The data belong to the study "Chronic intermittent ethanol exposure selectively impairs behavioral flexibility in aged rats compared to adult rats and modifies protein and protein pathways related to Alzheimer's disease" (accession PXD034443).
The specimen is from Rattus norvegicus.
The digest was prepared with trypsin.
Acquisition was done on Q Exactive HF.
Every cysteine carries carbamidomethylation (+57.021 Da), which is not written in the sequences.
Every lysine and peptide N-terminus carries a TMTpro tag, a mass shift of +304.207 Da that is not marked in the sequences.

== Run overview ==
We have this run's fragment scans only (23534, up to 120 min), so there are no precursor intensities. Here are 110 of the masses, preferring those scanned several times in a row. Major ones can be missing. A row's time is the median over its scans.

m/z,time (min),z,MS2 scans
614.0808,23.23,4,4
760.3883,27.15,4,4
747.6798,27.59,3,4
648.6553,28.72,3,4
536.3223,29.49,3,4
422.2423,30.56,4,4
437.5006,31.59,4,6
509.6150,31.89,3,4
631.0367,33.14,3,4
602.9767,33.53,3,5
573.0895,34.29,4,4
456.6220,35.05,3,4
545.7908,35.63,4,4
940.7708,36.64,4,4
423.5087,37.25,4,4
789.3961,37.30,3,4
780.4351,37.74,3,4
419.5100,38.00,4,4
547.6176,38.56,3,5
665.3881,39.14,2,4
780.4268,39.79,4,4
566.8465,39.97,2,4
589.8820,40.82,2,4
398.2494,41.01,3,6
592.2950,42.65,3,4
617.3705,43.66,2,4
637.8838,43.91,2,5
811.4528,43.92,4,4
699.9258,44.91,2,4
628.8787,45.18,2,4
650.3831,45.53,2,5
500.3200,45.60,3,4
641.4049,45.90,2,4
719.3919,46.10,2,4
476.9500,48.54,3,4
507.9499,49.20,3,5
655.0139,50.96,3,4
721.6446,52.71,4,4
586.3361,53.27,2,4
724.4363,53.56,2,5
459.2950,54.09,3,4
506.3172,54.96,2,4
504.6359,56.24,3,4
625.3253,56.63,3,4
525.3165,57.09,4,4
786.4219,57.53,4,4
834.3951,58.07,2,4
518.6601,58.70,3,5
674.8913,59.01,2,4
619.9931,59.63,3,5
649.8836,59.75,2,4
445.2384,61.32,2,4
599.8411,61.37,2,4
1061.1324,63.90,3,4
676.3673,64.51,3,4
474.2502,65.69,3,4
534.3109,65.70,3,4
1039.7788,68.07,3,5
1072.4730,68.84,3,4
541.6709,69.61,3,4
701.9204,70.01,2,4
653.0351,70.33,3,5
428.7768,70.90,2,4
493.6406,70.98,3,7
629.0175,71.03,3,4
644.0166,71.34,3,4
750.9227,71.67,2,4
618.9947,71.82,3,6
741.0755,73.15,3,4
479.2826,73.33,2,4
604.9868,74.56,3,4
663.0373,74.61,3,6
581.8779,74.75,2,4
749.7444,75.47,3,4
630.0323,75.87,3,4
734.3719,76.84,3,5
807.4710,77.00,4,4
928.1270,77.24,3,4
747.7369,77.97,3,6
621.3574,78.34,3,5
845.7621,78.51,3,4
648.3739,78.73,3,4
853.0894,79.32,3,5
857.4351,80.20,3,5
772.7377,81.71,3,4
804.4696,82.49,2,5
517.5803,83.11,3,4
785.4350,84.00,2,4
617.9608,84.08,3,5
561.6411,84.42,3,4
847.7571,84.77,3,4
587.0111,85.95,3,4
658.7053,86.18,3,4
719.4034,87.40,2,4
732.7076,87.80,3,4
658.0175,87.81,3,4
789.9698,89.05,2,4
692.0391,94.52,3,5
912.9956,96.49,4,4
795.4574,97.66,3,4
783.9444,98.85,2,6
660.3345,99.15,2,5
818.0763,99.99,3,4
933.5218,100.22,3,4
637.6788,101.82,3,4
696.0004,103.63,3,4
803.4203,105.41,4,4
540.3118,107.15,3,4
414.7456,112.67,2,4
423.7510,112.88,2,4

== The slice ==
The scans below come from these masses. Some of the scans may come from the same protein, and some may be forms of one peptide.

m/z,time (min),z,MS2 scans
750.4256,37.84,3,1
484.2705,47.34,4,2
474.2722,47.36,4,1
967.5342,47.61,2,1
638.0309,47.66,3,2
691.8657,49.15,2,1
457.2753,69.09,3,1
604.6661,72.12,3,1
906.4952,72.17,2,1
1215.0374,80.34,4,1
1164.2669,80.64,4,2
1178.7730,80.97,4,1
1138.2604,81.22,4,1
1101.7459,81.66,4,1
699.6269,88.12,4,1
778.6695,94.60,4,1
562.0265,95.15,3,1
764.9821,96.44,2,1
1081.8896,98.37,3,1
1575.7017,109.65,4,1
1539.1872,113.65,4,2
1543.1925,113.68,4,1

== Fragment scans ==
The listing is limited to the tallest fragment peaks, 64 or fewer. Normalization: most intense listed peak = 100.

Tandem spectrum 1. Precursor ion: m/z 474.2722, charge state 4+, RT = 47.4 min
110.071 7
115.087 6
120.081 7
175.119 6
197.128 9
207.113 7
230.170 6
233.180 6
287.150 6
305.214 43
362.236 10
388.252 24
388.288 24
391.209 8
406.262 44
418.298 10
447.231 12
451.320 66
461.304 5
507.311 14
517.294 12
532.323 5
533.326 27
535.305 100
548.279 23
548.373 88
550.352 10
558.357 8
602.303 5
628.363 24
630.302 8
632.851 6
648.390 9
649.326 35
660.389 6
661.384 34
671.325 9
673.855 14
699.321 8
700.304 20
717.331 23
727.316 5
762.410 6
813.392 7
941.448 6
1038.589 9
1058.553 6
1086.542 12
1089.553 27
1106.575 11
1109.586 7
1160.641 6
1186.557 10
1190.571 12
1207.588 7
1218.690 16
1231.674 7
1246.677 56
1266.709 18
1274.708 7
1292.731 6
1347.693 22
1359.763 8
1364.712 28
Shortlist:
- TEISFRPND[Dehydrated]PK [0.70]
- TEIS[Dehydrated]FRPNDPK [0.15]
- none of these [0.15]
The site of the modification is ambiguous.
Source protein: Sodium/potassium-transporting ATPase subunit beta-1 (Atp1b1, P07340)
Assignments (top candidate):
120.08 immonium F
305.21 cleaved tag
391.21 int SFR
406.26 b1
451.32 y1
507.31 a2
517.29 b2-H2O
535.31 b2
548.37 y2
628.36 y3-NH3
648.39 b3
673.86 b9^2+
1038.59 b6
1231.67 b8-H2O
1246.68 y8
1359.76 y9

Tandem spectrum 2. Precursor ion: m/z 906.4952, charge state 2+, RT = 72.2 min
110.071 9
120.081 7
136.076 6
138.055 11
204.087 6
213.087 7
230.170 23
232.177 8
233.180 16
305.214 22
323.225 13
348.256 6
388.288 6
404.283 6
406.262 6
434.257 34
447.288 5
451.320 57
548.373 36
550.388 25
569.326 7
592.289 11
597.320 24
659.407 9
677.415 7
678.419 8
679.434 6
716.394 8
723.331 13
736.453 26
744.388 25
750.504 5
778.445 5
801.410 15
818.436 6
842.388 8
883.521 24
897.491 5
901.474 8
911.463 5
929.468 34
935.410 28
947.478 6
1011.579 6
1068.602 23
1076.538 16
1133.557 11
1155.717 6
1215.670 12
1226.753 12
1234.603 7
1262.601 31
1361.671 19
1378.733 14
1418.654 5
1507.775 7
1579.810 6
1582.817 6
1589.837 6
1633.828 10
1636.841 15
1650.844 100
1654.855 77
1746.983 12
Shortlist:
- EYFGQFGEVK [0.99]
Source protein: RNA-binding protein Musashi homolog 1 (Msi1, Q8K3P4)
Assignments:
120.08 immonium F
136.08 immonium Y
305.21 cleaved tag
406.26 a1
434.26 b1
451.32 y1
550.39 y2
569.33 a2
597.32 b2
679.43 y3
716.39 a3
736.45 y4
744.39 b3
801.41 b4
883.52 y5
897.49 precursor-H2O^2+
901.47 a5
911.46 b5-H2O
929.47 b5
1011.58 y6
1068.60 y7
1076.54 b6
1133.56 b7
1215.67 y8
1234.60 a8
1262.60 b8
1361.67 b9
1378.73 y9

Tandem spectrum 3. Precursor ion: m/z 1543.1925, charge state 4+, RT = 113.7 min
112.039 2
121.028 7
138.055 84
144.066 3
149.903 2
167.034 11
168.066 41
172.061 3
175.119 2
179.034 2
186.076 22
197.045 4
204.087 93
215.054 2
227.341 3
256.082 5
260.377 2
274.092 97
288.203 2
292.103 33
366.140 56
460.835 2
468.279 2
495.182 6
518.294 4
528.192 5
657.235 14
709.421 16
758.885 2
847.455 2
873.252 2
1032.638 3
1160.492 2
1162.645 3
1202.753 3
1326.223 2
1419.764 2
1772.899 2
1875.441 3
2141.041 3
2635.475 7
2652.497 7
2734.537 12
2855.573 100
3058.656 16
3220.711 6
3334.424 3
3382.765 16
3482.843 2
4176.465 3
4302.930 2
Shortlist:
- YLQPLLAVQFTN[Glycan:HexNAc6Hex7NeuAc4]LTLDTEIR [0.90]
Source protein: Sodium/potassium-transporting ATPase subunit beta-1 (Atp1b1, P07340)
Assignments:
138.06 ox HexNAc fragment
144.07 ox HexNAc fragment
168.07 ox HexNAc-2H2O
175.12 y1
186.08 ox HexNAc-H2O
204.09 ox HexNAc
274.09 ox NeuAc-H2O
288.20 y2
292.10 ox NeuAc
366.14 ox HexHexNAc
468.28 b1
518.29 y4
528.19 ox Hex2HexNAc
657.24 ox HexHexNAcNeuAc
709.42 b3
847.46 y7
1032.64 b6
1202.75 b8
1772.90 Y5^2+
2652.50 Y0
2855.57 Y1
3058.66 Y2
3220.71 Y3
3382.77 Y4

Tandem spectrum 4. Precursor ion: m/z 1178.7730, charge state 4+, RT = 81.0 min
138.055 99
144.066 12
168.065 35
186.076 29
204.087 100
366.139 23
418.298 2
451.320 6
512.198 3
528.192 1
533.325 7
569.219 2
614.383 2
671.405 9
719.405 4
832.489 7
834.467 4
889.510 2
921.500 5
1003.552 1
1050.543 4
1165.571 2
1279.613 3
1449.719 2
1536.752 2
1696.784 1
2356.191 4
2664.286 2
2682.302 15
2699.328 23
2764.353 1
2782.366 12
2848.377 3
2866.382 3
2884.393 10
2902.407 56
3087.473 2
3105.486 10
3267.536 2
Shortlist:
- LDWLGN[Glycan:HexNAc6Hex4Fuc1]CSGLNDESYGYK [0.90]
Source protein: Sodium/potassium-transporting ATPase subunit beta-1 (Atp1b1, P07340)
Assignments:
138.06 ox HexNAc fragment
144.07 ox HexNAc fragment
168.07 ox HexNAc-2H2O
186.08 ox HexNAc-H2O
204.09 ox HexNAc
366.14 ox HexHexNAc
418.30 b1
451.32 y1
512.20 ox HexHexNAcFuc
528.19 ox Hex2HexNAc
533.33 b2
614.38 y2
671.41 y3
719.41 b3
832.49 b4
834.47 y4
889.51 b5
921.50 y5
1003.55 b6
1050.54 y6
1165.57 y7
1279.61 y8
1449.72 y10
1536.75 y11
1696.78 y12
2699.33 Y0
2902.41 Y1
3105.49 Y2
3267.54 Y3

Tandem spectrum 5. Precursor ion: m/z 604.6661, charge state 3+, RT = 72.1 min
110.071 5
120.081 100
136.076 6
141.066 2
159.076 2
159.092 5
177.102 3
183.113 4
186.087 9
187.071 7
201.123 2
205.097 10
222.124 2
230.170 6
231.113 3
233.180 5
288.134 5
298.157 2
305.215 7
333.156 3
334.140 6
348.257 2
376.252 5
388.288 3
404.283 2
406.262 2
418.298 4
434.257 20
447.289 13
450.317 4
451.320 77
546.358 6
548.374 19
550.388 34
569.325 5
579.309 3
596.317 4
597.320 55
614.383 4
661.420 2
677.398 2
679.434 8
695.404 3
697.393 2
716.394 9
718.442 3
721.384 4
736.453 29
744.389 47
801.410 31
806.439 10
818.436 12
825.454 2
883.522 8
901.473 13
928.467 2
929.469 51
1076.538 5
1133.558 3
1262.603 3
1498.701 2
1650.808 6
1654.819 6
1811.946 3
Same neutral mass as scan 2, in a different charge state and at about the same time. Shared peaks include that scan's b6, b7, b8, y1, y2, y3, y4 and y5.
Shortlist:
- EYFGQFGEVK [0.99]
Source protein: RNA-binding protein Musashi homolog 1 (Msi1, Q8K3P4)
Assignments:
120.08 immonium F
136.08 immonium Y
159.08 int GE-CO
177.10 int FG-CO
186.09 int GQ
187.07 int GE
205.10 int FG
305.22 cleaved tag
333.16 int FGQ
334.14 int FGE
406.26 a1
434.26 b1
451.32 y1
550.39 y2
569.33 a2
579.31 b2-H2O
597.32 b2
661.42 y3-H2O
679.43 y3
716.39 a3
718.44 y4-H2O
736.45 y4
744.39 b3
801.41 b4
883.52 y5
901.47 a5
929.47 b5
1076.54 b6
1133.56 b7
1262.60 b8

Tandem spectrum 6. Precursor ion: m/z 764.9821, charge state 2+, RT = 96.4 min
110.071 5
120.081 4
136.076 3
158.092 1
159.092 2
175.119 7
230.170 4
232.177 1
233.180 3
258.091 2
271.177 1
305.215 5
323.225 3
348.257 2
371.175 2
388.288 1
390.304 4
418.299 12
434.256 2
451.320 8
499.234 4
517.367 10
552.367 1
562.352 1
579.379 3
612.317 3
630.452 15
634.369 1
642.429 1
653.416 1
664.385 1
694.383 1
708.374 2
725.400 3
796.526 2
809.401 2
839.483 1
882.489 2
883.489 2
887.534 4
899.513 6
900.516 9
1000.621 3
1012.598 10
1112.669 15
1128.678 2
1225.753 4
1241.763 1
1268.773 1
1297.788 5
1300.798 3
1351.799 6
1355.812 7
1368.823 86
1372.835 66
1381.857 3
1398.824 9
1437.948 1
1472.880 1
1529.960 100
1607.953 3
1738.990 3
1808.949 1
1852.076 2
Shortlist:
- LVLPCLQLLR [0.99]
Source protein: Cytosolic carboxypeptidase 1 (Agtpbp1, A6KAI4)
Assignments:
158.09 y1-NH3
175.12 y1
271.18 y2-NH3
305.22 cleaved tag
390.30 a1
418.30 b1
517.37 b2
630.45 b3
642.43 y5
882.49 y7-NH3
887.53 b5
899.51 y7
1000.62 b6
1012.60 y8
1128.68 b7
1241.76 b8

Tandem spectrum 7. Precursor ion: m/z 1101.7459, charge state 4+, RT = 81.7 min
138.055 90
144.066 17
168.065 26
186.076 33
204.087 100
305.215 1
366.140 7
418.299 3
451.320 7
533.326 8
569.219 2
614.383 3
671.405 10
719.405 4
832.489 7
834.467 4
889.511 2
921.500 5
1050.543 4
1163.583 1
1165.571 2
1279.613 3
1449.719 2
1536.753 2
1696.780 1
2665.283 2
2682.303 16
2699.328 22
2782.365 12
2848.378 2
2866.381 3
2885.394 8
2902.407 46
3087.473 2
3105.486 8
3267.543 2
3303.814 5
Shortlist:
- LDWLGN[Glycan:HexNAc6Hex3]CSGLNDESYGYK [0.90]
Source protein: Sodium/potassium-transporting ATPase subunit beta-1 (Atp1b1, P07340)
Assignments:
138.06 ox HexNAc fragment
144.07 ox HexNAc fragment
168.07 ox HexNAc-2H2O
186.08 ox HexNAc-H2O
204.09 ox HexNAc
305.22 cleaved tag
366.14 ox HexHexNAc
418.30 b1
451.32 y1
533.33 b2
614.38 y2
671.41 y3
719.41 b3
832.49 b4
834.47 y4
889.51 b5
921.50 y5
1050.54 y6
1163.58 b7
1165.57 y7
1279.61 y8
1449.72 y10
1536.75 y11
1696.78 y12
2699.33 Y0
2902.41 Y1
3105.49 Y2
3267.54 Y3

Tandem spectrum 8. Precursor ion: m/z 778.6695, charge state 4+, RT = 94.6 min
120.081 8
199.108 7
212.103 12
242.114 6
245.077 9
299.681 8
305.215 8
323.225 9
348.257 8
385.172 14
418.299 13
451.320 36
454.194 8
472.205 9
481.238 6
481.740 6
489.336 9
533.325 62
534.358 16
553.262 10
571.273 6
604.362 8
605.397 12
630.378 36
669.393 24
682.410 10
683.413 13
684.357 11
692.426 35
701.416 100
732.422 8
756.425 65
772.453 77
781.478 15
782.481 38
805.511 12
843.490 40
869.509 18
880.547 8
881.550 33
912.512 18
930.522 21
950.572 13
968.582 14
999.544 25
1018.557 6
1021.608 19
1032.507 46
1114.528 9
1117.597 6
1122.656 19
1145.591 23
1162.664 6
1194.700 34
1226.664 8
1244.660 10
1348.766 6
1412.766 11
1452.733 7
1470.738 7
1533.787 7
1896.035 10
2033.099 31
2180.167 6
Shortlist: no confident match

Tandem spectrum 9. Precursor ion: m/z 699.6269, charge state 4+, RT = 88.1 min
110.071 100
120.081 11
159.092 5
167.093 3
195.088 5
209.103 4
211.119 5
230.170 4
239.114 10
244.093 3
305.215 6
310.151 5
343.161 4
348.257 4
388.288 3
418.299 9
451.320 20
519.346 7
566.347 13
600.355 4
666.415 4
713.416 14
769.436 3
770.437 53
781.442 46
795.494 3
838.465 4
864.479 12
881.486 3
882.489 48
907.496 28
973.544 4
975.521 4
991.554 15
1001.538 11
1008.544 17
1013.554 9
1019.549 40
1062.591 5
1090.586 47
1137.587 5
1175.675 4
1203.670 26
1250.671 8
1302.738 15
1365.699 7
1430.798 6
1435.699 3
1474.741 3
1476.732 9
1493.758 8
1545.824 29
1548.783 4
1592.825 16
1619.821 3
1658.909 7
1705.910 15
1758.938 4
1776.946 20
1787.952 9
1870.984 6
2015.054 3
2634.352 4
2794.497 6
Shortlist:
- LTFDTHALVQDLETHGFDK [0.99]
Source protein: Coiled-coil domain-containing protein 90B, mitochondrial (Ccdc90b, Q4V897)
Assignments:
110.07 immonium H
120.08 immonium F
167.09 int HG-CO
195.09 int HG
209.10 int HA
211.12 int TH-CO
239.11 int TH
244.09 int QD
305.22 cleaved tag
310.15 int THA
343.16 int VQD
418.30 b1
451.32 y1
519.35 b2
566.35 y2
666.42 b3
713.42 y3
770.44 y4
781.44 b4
864.48 b5-H2O
882.49 b5
907.50 y5
991.55 a6
1001.54 b6-H2O
1008.54 y6
1019.55 b6
1062.59 a7
1090.59 b7
1137.59 y7
1175.68 a8
1203.67 b8
1250.67 y8
1302.74 b9
1365.70 y9
1430.80 b10
1476.73 y10-NH3
1493.76 y10
1545.82 b11
1592.83 y11
1658.91 b12
1705.91 y12
1758.94 y13-H2O
1776.95 y13
1787.95 b13
1870.98 b14-H2O
2015.05 y15

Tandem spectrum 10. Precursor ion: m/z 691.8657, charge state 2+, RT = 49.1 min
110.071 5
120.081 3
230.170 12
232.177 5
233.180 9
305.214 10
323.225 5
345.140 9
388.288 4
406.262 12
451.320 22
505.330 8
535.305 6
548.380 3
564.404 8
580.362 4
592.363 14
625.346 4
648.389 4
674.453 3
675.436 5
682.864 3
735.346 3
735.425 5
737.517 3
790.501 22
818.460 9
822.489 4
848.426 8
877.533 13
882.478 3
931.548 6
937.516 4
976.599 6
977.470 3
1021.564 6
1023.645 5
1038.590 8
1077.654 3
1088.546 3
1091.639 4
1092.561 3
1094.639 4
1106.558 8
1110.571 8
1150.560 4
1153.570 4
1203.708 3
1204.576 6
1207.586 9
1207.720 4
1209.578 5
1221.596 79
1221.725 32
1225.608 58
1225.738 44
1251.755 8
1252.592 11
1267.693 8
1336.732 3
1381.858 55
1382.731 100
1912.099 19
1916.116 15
Shortlist:
- TEISFRPND [0.90]
Source protein: Sodium/potassium-transporting ATPase subunit beta-1 (Atp1b1, P07340)
Assignments:
120.08 immonium F
305.21 cleaved tag
345.14 y3
406.26 b1
535.31 b2
625.35 b8^2+
648.39 b3
682.86 precursor-H2O^2+
735.35 y6
735.43 b4
848.43 y7
977.47 y8
1021.56 b6-NH3
1038.59 b6
1382.73 precursor

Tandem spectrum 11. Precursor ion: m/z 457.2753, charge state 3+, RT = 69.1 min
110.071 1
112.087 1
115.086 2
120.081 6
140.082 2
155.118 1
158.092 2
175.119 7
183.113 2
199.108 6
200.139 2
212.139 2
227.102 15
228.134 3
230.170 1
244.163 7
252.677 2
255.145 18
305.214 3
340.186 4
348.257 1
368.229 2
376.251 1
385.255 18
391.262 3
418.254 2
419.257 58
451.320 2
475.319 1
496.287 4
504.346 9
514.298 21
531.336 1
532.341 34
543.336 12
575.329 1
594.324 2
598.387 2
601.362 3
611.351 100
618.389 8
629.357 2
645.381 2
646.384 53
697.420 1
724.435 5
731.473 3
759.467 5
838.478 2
Shortlist:
- NINLPEIPR [0.99]
Source protein: Adaptor related protein complex 3 subunit sigma 2 (Ap3s2, A0A0G2K302)
Assignments:
112.09 immonium R-NH3
158.09 y1-NH3
175.12 y1
199.11 int PE-CO
200.14 int IN-CO
227.10 int PE
228.13 int IN
255.15 y2-NH3
305.21 cleaved tag
340.19 int LPE
368.23 y3-NH3
385.26 y3
391.26 a1
419.26 b1
496.29 y4-H2O
504.35 a2
514.30 y4
532.34 b2
594.32 y5-NH3
611.35 y5
618.39 a3
629.36 b3-NH3
646.38 b3
724.44 y6
731.47 a4
759.47 b4
838.48 y7

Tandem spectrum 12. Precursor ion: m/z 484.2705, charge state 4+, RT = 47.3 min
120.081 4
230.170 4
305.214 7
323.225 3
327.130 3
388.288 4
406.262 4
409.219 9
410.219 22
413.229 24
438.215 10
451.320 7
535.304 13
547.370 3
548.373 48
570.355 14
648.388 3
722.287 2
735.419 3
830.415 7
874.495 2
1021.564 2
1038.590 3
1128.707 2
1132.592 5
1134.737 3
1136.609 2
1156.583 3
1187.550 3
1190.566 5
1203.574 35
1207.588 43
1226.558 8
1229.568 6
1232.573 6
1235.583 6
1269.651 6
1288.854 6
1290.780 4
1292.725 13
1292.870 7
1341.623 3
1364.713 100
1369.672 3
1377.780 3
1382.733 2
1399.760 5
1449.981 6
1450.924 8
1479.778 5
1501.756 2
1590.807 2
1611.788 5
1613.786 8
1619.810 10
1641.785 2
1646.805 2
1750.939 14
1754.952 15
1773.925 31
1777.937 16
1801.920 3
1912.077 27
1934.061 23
Relative to scan 10, the neutral mass is about 551.34 Da heavier. Recurring here: scan 10's b1, b2, b3, b4 and b6. Shifted by that mass: that scan's y7 to 1399.76 (y9 here).
Shortlist:
- TEISFRPNDPK with a sodium ion in place of a proton (+21.982 Da); the site is not settled [0.90]
Source protein: Sodium/potassium-transporting ATPase subunit beta-1 (Atp1b1, P07340)
Assignments:
120.08 immonium F
305.21 cleaved tag
406.26 b1
451.32 y1
535.30 b2
548.37 y2
648.39 b3
735.42 b4
1021.56 b6-NH3
1038.59 b6
1269.65 y8-NH3
1369.67 b9-NH3
1382.73 y9-NH3
1399.76 y9
1934.06 precursor

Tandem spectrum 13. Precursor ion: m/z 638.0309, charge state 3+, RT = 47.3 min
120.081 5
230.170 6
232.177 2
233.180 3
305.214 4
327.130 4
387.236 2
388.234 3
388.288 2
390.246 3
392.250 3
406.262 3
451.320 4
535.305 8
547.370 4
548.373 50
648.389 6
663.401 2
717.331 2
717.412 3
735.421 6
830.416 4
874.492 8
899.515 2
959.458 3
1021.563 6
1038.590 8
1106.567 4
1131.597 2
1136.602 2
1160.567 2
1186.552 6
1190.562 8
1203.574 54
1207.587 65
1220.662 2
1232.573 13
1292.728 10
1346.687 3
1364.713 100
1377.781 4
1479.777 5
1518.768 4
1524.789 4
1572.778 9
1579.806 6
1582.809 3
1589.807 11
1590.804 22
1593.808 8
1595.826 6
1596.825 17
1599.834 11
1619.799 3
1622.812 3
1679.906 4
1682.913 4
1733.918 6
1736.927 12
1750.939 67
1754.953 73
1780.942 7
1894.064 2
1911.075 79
Against scan 12, this peptide measures about 21.98 Da lighter. The peaks in common include that scan's b1, b2, b3, b4, b6, y1 and y2. Moved by the same mass: scan 12's y9 to 1377.78.
Shortlist:
- TEISFRPNDPK [0.99]
Source protein: Sodium/potassium-transporting ATPase subunit beta-1 (Atp1b1, P07340)
Assignments:
120.08 immonium F
305.21 cleaved tag
327.13 int PND
406.26 b1
451.32 y1
535.31 b2
548.37 y2
648.39 b3
663.40 y3
717.41 b4-H2O
735.42 b4
874.49 y5
1021.56 b6-NH3
1038.59 b6
1364.71 b9
1377.78 y9

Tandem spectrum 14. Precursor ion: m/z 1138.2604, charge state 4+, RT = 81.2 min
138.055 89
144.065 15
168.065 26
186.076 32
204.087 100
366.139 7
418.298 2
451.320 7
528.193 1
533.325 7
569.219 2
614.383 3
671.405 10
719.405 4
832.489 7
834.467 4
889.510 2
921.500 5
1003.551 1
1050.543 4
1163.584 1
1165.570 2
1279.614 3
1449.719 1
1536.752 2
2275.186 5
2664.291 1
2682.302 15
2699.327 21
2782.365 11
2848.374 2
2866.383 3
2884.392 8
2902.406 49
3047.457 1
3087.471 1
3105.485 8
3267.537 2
Shortlist:
- LDWLGNCSGLNDESYGYK plus an N-glycan near 1851 Da; its composition is open [0.90]
Source protein: Sodium/potassium-transporting ATPase subunit beta-1 (Atp1b1, P07340)
Assignments:
138.06 ox HexNAc fragment
144.07 ox HexNAc fragment
168.07 ox HexNAc-2H2O
186.08 ox HexNAc-H2O
204.09 ox HexNAc
366.14 ox HexHexNAc
418.30 b1
451.32 y1
528.19 ox Hex2HexNAc
533.33 b2
614.38 y2
671.41 y3
719.41 b3
832.49 b4
834.47 y4
889.51 b5
921.50 y5
1003.55 b6
1050.54 y6
1163.58 b7
1165.57 y7
1279.61 y8
1449.72 y10
1536.75 y11
2699.33 Y0
2902.41 Y1
3105.49 Y2
3267.54 Y3

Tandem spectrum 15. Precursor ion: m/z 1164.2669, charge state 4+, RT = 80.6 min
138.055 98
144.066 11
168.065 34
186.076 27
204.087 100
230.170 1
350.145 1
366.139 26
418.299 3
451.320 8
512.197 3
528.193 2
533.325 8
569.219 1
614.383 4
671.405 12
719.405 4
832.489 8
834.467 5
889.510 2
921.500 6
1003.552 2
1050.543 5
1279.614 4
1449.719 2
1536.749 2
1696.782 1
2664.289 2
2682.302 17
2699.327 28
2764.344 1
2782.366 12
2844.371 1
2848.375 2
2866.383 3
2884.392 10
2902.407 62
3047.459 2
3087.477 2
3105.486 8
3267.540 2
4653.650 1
Shortlist:
- LDWLGNCSGLNDESYGYK, glycosylated (about 1955 Da of glycan, composition uncertain) [0.90]
Source protein: Sodium/potassium-transporting ATPase subunit beta-1 (Atp1b1, P07340)
Assignments:
138.06 ox HexNAc fragment
144.07 ox HexNAc fragment
168.07 ox HexNAc-2H2O
186.08 ox HexNAc-H2O
204.09 ox HexNAc
366.14 ox HexHexNAc
418.30 b1
451.32 y1
528.19 ox Hex2HexNAc
533.33 b2
614.38 y2
671.41 y3
719.41 b3
832.49 b4
834.47 y4
889.51 b5
921.50 y5
1003.55 b6
1050.54 y6
1279.61 y8
1449.72 y10
1536.75 y11
1696.78 y12
2699.33 Y0
2902.41 Y1
3105.49 Y2
3267.54 Y3

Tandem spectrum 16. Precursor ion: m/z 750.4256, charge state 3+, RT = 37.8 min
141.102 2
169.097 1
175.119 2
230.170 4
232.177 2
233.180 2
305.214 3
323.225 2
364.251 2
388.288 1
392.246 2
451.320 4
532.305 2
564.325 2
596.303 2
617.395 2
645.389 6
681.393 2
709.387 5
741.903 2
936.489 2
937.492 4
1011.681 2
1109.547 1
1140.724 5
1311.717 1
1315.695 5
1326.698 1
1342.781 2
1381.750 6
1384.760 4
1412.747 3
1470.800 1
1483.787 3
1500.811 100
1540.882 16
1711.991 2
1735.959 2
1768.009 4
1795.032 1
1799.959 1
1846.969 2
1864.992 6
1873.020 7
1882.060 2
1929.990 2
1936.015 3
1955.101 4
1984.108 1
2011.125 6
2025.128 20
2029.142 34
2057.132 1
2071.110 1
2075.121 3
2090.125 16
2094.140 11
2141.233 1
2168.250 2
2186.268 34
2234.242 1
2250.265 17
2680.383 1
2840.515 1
Shortlist:
- SM[Oxidation]GLPTSDEQKK [0.90]
Source protein: Nuclear migration protein nudC (Nudc, Q63525)
Assignments:
305.21 cleaved tag
364.25 a1
392.25 b1
451.32 y1
532.31 b3-CH4SO
596.30 b3
645.39 b4-CH4SO
681.39 a4
709.39 b4
1011.68 y3
1109.55 b8
1140.72 y4
1342.78 y6
1540.88 y8

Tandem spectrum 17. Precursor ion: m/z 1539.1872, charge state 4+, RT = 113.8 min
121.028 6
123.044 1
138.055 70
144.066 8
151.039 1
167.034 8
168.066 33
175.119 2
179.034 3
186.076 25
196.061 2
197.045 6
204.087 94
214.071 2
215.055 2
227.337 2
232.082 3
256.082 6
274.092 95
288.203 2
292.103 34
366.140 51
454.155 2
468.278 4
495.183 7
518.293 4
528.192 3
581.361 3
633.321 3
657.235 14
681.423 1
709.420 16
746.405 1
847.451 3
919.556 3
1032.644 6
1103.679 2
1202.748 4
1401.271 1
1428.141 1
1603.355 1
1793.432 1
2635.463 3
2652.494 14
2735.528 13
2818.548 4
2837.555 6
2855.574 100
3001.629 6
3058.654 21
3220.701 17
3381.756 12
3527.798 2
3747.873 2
Shortlist:
- YLQPLLAVQFTN[Glycan:HexNAc6Hex6Fuc1NeuAc4]LTLDTEIR [0.90]
Source protein: Sodium/potassium-transporting ATPase subunit beta-1 (Atp1b1, P07340)
Assignments:
138.06 ox HexNAc fragment
144.07 ox HexNAc fragment
168.07 ox HexNAc-2H2O
175.12 y1
186.08 ox HexNAc-H2O
204.09 ox HexNAc
274.09 ox NeuAc-H2O
288.20 y2
292.10 ox NeuAc
366.14 ox HexHexNAc
468.28 b1
518.29 y4
528.19 ox Hex2HexNAc
581.36 b2
633.32 y5
657.24 ox HexHexNAcNeuAc
681.42 a3
709.42 b3
746.41 y6
847.45 y7
919.56 b5
1032.64 b6
1103.68 b7
1202.75 b8
2652.49 Y0
2855.57 Y1
3001.63 Y1+Fuc
3058.65 Y2
3220.70 Y3

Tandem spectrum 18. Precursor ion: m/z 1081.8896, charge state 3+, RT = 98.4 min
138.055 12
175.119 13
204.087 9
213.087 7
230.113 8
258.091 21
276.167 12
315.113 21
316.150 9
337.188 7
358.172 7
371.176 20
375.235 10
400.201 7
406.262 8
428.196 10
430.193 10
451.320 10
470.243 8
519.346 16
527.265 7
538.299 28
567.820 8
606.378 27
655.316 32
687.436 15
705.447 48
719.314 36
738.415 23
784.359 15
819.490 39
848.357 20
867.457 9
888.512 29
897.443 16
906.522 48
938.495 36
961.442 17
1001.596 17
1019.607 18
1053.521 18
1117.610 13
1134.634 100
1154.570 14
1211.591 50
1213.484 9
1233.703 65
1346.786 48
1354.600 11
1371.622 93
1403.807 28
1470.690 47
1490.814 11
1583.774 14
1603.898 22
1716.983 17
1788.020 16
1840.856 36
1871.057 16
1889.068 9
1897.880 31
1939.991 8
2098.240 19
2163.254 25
Shortlist:
- TLSVNSLDVLGPCLVCGTDAESIYVTR [0.99]
Source protein: Nucleoporin 43 (Nup43, A0ABK0LHU0)
Assignments:
175.12 y1
258.09 int PC
276.17 y2
315.11 int GPC
316.15 int SLD
371.18 int PCL
375.24 y3
406.26 b1
428.20 int LGPC
430.19 int NSLD
470.24 int PCLV
519.35 b2
527.27 y9^2+
538.30 y4
606.38 b3
687.44 b4-H2O
705.45 b4
738.42 y6
819.49 b5
867.46 y7
888.51 b6-H2O
906.52 b6
938.50 y8
1001.60 b7-H2O
1019.61 b7
1053.52 y9
1117.61 b8-NH3
1134.63 b8
1154.57 y10
1211.59 y11
1233.70 b9
1346.79 b10
1354.60 y12-NH3
1371.62 y12
1403.81 b11
1470.69 y13
1583.77 y14
1840.86 y16
1897.88 y17

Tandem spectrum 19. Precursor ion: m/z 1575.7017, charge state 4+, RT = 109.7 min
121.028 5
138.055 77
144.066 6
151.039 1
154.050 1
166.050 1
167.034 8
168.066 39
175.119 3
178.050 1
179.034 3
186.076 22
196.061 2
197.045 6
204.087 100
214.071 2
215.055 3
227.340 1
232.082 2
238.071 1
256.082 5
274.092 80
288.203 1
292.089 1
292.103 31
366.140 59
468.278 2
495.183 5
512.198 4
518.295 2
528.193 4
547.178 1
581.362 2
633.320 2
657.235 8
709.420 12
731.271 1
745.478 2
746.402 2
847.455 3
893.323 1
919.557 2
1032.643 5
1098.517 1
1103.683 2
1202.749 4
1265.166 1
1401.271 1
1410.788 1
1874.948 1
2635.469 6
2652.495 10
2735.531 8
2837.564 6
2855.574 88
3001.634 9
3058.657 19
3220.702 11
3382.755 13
Shortlist:
- YLQPLLAVQFTNLTLDTEIR carrying about 3647 Da of N-glycan of unsettled composition [0.90]
Source protein: Sodium/potassium-transporting ATPase subunit beta-1 (Atp1b1, P07340)
Assignments:
138.06 ox HexNAc fragment
144.07 ox HexNAc fragment
168.07 ox HexNAc-2H2O
175.12 y1
186.08 ox HexNAc-H2O
204.09 ox HexNAc
274.09 ox NeuAc-H2O
288.20 y2
292.10 ox NeuAc
366.14 ox HexHexNAc
468.28 b1
512.20 ox HexHexNAcFuc
518.30 y4
528.19 ox Hex2HexNAc
581.36 b2
633.32 y5
657.24 ox HexHexNAcNeuAc
709.42 b3
746.40 y6
847.46 y7
919.56 b5
1032.64 b6
1103.68 b7
1202.75 b8
2652.50 Y0
2855.57 Y1
3001.63 Y1+Fuc
3058.66 Y2
3220.70 Y3
3382.76 Y4

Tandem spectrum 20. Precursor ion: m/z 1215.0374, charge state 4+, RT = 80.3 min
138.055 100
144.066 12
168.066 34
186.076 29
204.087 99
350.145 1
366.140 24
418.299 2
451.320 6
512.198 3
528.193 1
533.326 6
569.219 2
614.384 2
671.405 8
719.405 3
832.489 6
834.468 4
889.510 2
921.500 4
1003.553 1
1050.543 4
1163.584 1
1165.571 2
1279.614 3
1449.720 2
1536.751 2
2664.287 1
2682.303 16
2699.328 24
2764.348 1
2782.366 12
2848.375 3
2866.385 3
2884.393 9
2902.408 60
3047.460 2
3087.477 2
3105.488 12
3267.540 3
Shortlist:
- LDWLGNCSGLNDESYGYK, glycosylated (about 2158 Da of glycan, composition uncertain) [0.90]
Source protein: Sodium/potassium-transporting ATPase subunit beta-1 (Atp1b1, P07340)
Assignments:
138.06 ox HexNAc fragment
144.07 ox HexNAc fragment
168.07 ox HexNAc-2H2O
186.08 ox HexNAc-H2O
204.09 ox HexNAc
366.14 ox HexHexNAc
418.30 b1
451.32 y1
528.19 ox Hex2HexNAc
533.33 b2
614.38 y2
671.41 y3
719.41 b3
832.49 b4
834.47 y4
889.51 b5
921.50 y5
1003.55 b6
1050.54 y6
1163.58 b7
1165.57 y7
1279.61 y8
1449.72 y10
1536.75 y11
2699.33 Y0
2902.41 Y1
3105.49 Y2
3267.54 Y3

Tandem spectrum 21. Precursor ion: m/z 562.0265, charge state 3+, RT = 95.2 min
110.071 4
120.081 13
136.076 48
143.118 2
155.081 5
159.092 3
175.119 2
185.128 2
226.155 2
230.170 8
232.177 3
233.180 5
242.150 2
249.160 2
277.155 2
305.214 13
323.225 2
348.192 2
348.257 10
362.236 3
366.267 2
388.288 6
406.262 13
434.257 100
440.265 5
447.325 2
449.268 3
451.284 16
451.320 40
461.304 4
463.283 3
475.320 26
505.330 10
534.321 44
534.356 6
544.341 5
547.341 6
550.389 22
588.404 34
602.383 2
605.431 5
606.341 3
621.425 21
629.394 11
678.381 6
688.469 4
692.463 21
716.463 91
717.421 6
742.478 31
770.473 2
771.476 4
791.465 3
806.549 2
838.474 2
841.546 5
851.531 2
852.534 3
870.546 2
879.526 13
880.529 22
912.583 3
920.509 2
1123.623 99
Shortlist:
- GLLQYLAAVK [0.99]
Source protein: Cytosolic carboxypeptidase 1 (Agtpbp1, A6KAI4)
Assignments:
136.08 immonium Y
242.15 int AAV
305.21 cleaved tag
348.19 int YLA
362.24 b1
447.33 a2
451.32 y1
475.32 b2
550.39 y2
588.40 b3
621.43 y3
688.47 a4
692.46 y4
716.46 b4
851.53 a5
879.53 b5

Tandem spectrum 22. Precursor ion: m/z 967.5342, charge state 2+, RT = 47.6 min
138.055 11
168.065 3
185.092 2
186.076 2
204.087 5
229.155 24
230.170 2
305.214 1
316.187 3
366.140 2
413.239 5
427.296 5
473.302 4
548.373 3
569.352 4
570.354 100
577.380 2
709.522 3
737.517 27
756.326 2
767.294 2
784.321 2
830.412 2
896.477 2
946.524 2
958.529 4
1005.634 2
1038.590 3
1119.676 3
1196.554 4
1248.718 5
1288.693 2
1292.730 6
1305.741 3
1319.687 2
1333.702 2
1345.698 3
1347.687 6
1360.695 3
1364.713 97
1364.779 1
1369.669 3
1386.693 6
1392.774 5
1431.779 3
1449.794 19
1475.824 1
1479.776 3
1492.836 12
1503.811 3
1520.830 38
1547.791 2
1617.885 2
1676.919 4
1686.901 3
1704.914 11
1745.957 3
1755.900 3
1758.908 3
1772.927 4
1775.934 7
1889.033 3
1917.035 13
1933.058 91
Shortlist: unidentified

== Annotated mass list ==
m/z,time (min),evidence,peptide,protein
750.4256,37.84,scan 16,SM[Oxidation]GLPTSDEQKK,Nudc
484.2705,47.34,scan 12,"TEISFRPNDPK, carrying a sodium ion in place of a proton (+21.982 Da) at an undetermined site",Atp1b1
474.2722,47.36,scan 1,TEISFRPND[Dehydrated]PK (site uncertain),Atp1b1
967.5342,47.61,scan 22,not assigned,-
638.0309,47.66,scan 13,TEISFRPNDPK,Atp1b1
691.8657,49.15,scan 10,TEISFRPND,Atp1b1
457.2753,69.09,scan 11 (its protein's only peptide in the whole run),NINLPEIPR,Ap3s2 (rests on one peptide)
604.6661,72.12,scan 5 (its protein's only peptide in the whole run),EYFGQFGEVK,Msi1 (rests on one peptide)
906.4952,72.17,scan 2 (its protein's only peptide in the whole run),EYFGQFGEVK,Msi1 (rests on one peptide)
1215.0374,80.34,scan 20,"LDWLGNCSGLNDESYGYK with an N-glycan of about 2158 Da, composition not settled",Atp1b1
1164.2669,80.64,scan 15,"LDWLGNCSGLNDESYGYK, glycosylated (about 1955 Da of glycan, composition uncertain)",Atp1b1
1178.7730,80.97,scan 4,LDWLGN[Glycan:HexNAc6Hex4Fuc1]CSGLNDESYGYK,Atp1b1
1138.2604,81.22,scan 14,LDWLGNCSGLNDESYGYK plus an N-glycan near 1851 Da; its composition is open,Atp1b1
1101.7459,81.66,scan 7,LDWLGN[Glycan:HexNAc6Hex3]CSGLNDESYGYK,Atp1b1
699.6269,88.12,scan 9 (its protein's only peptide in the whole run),LTFDTHALVQDLETHGFDK,Ccdc90b (rests on one peptide)
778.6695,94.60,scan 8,not assigned,-
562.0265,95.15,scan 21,GLLQYLAAVK,Agtpbp1
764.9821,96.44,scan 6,LVLPCLQLLR,Agtpbp1
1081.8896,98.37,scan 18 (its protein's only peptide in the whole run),TLSVNSLDVLGPCLVCGTDAESIYVTR,Nup43 (rests on one peptide)
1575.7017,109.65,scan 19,YLQPLLAVQFTNLTLDTEIR carrying about 3647 Da of N-glycan of unsettled composition,Atp1b1
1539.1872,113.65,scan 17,YLQPLLAVQFTN[Glycan:HexNAc6Hex6Fuc1NeuAc4]LTLDTEIR,Atp1b1
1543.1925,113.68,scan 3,YLQPLLAVQFTN[Glycan:HexNAc6Hex7NeuAc4]LTLDTEIR,Atp1b1

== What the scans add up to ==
- Scans 1, 3, 4, 7, 10, 12, 13, 14, 15, 17, 19 and 20: 4 peptides of Sodium/potassium-transporting ATPase subunit beta-1 (Atp1b1, P07340). These scans cover residues 86-96, 153-170 and 255-274 of its 304 residues.
- Scans 6 and 21: 2 peptides of Cytosolic carboxypeptidase 1 (Agtpbp1, A6KAI4). These scans cover residues 175-184 and 991-1000 of its 1219 residues.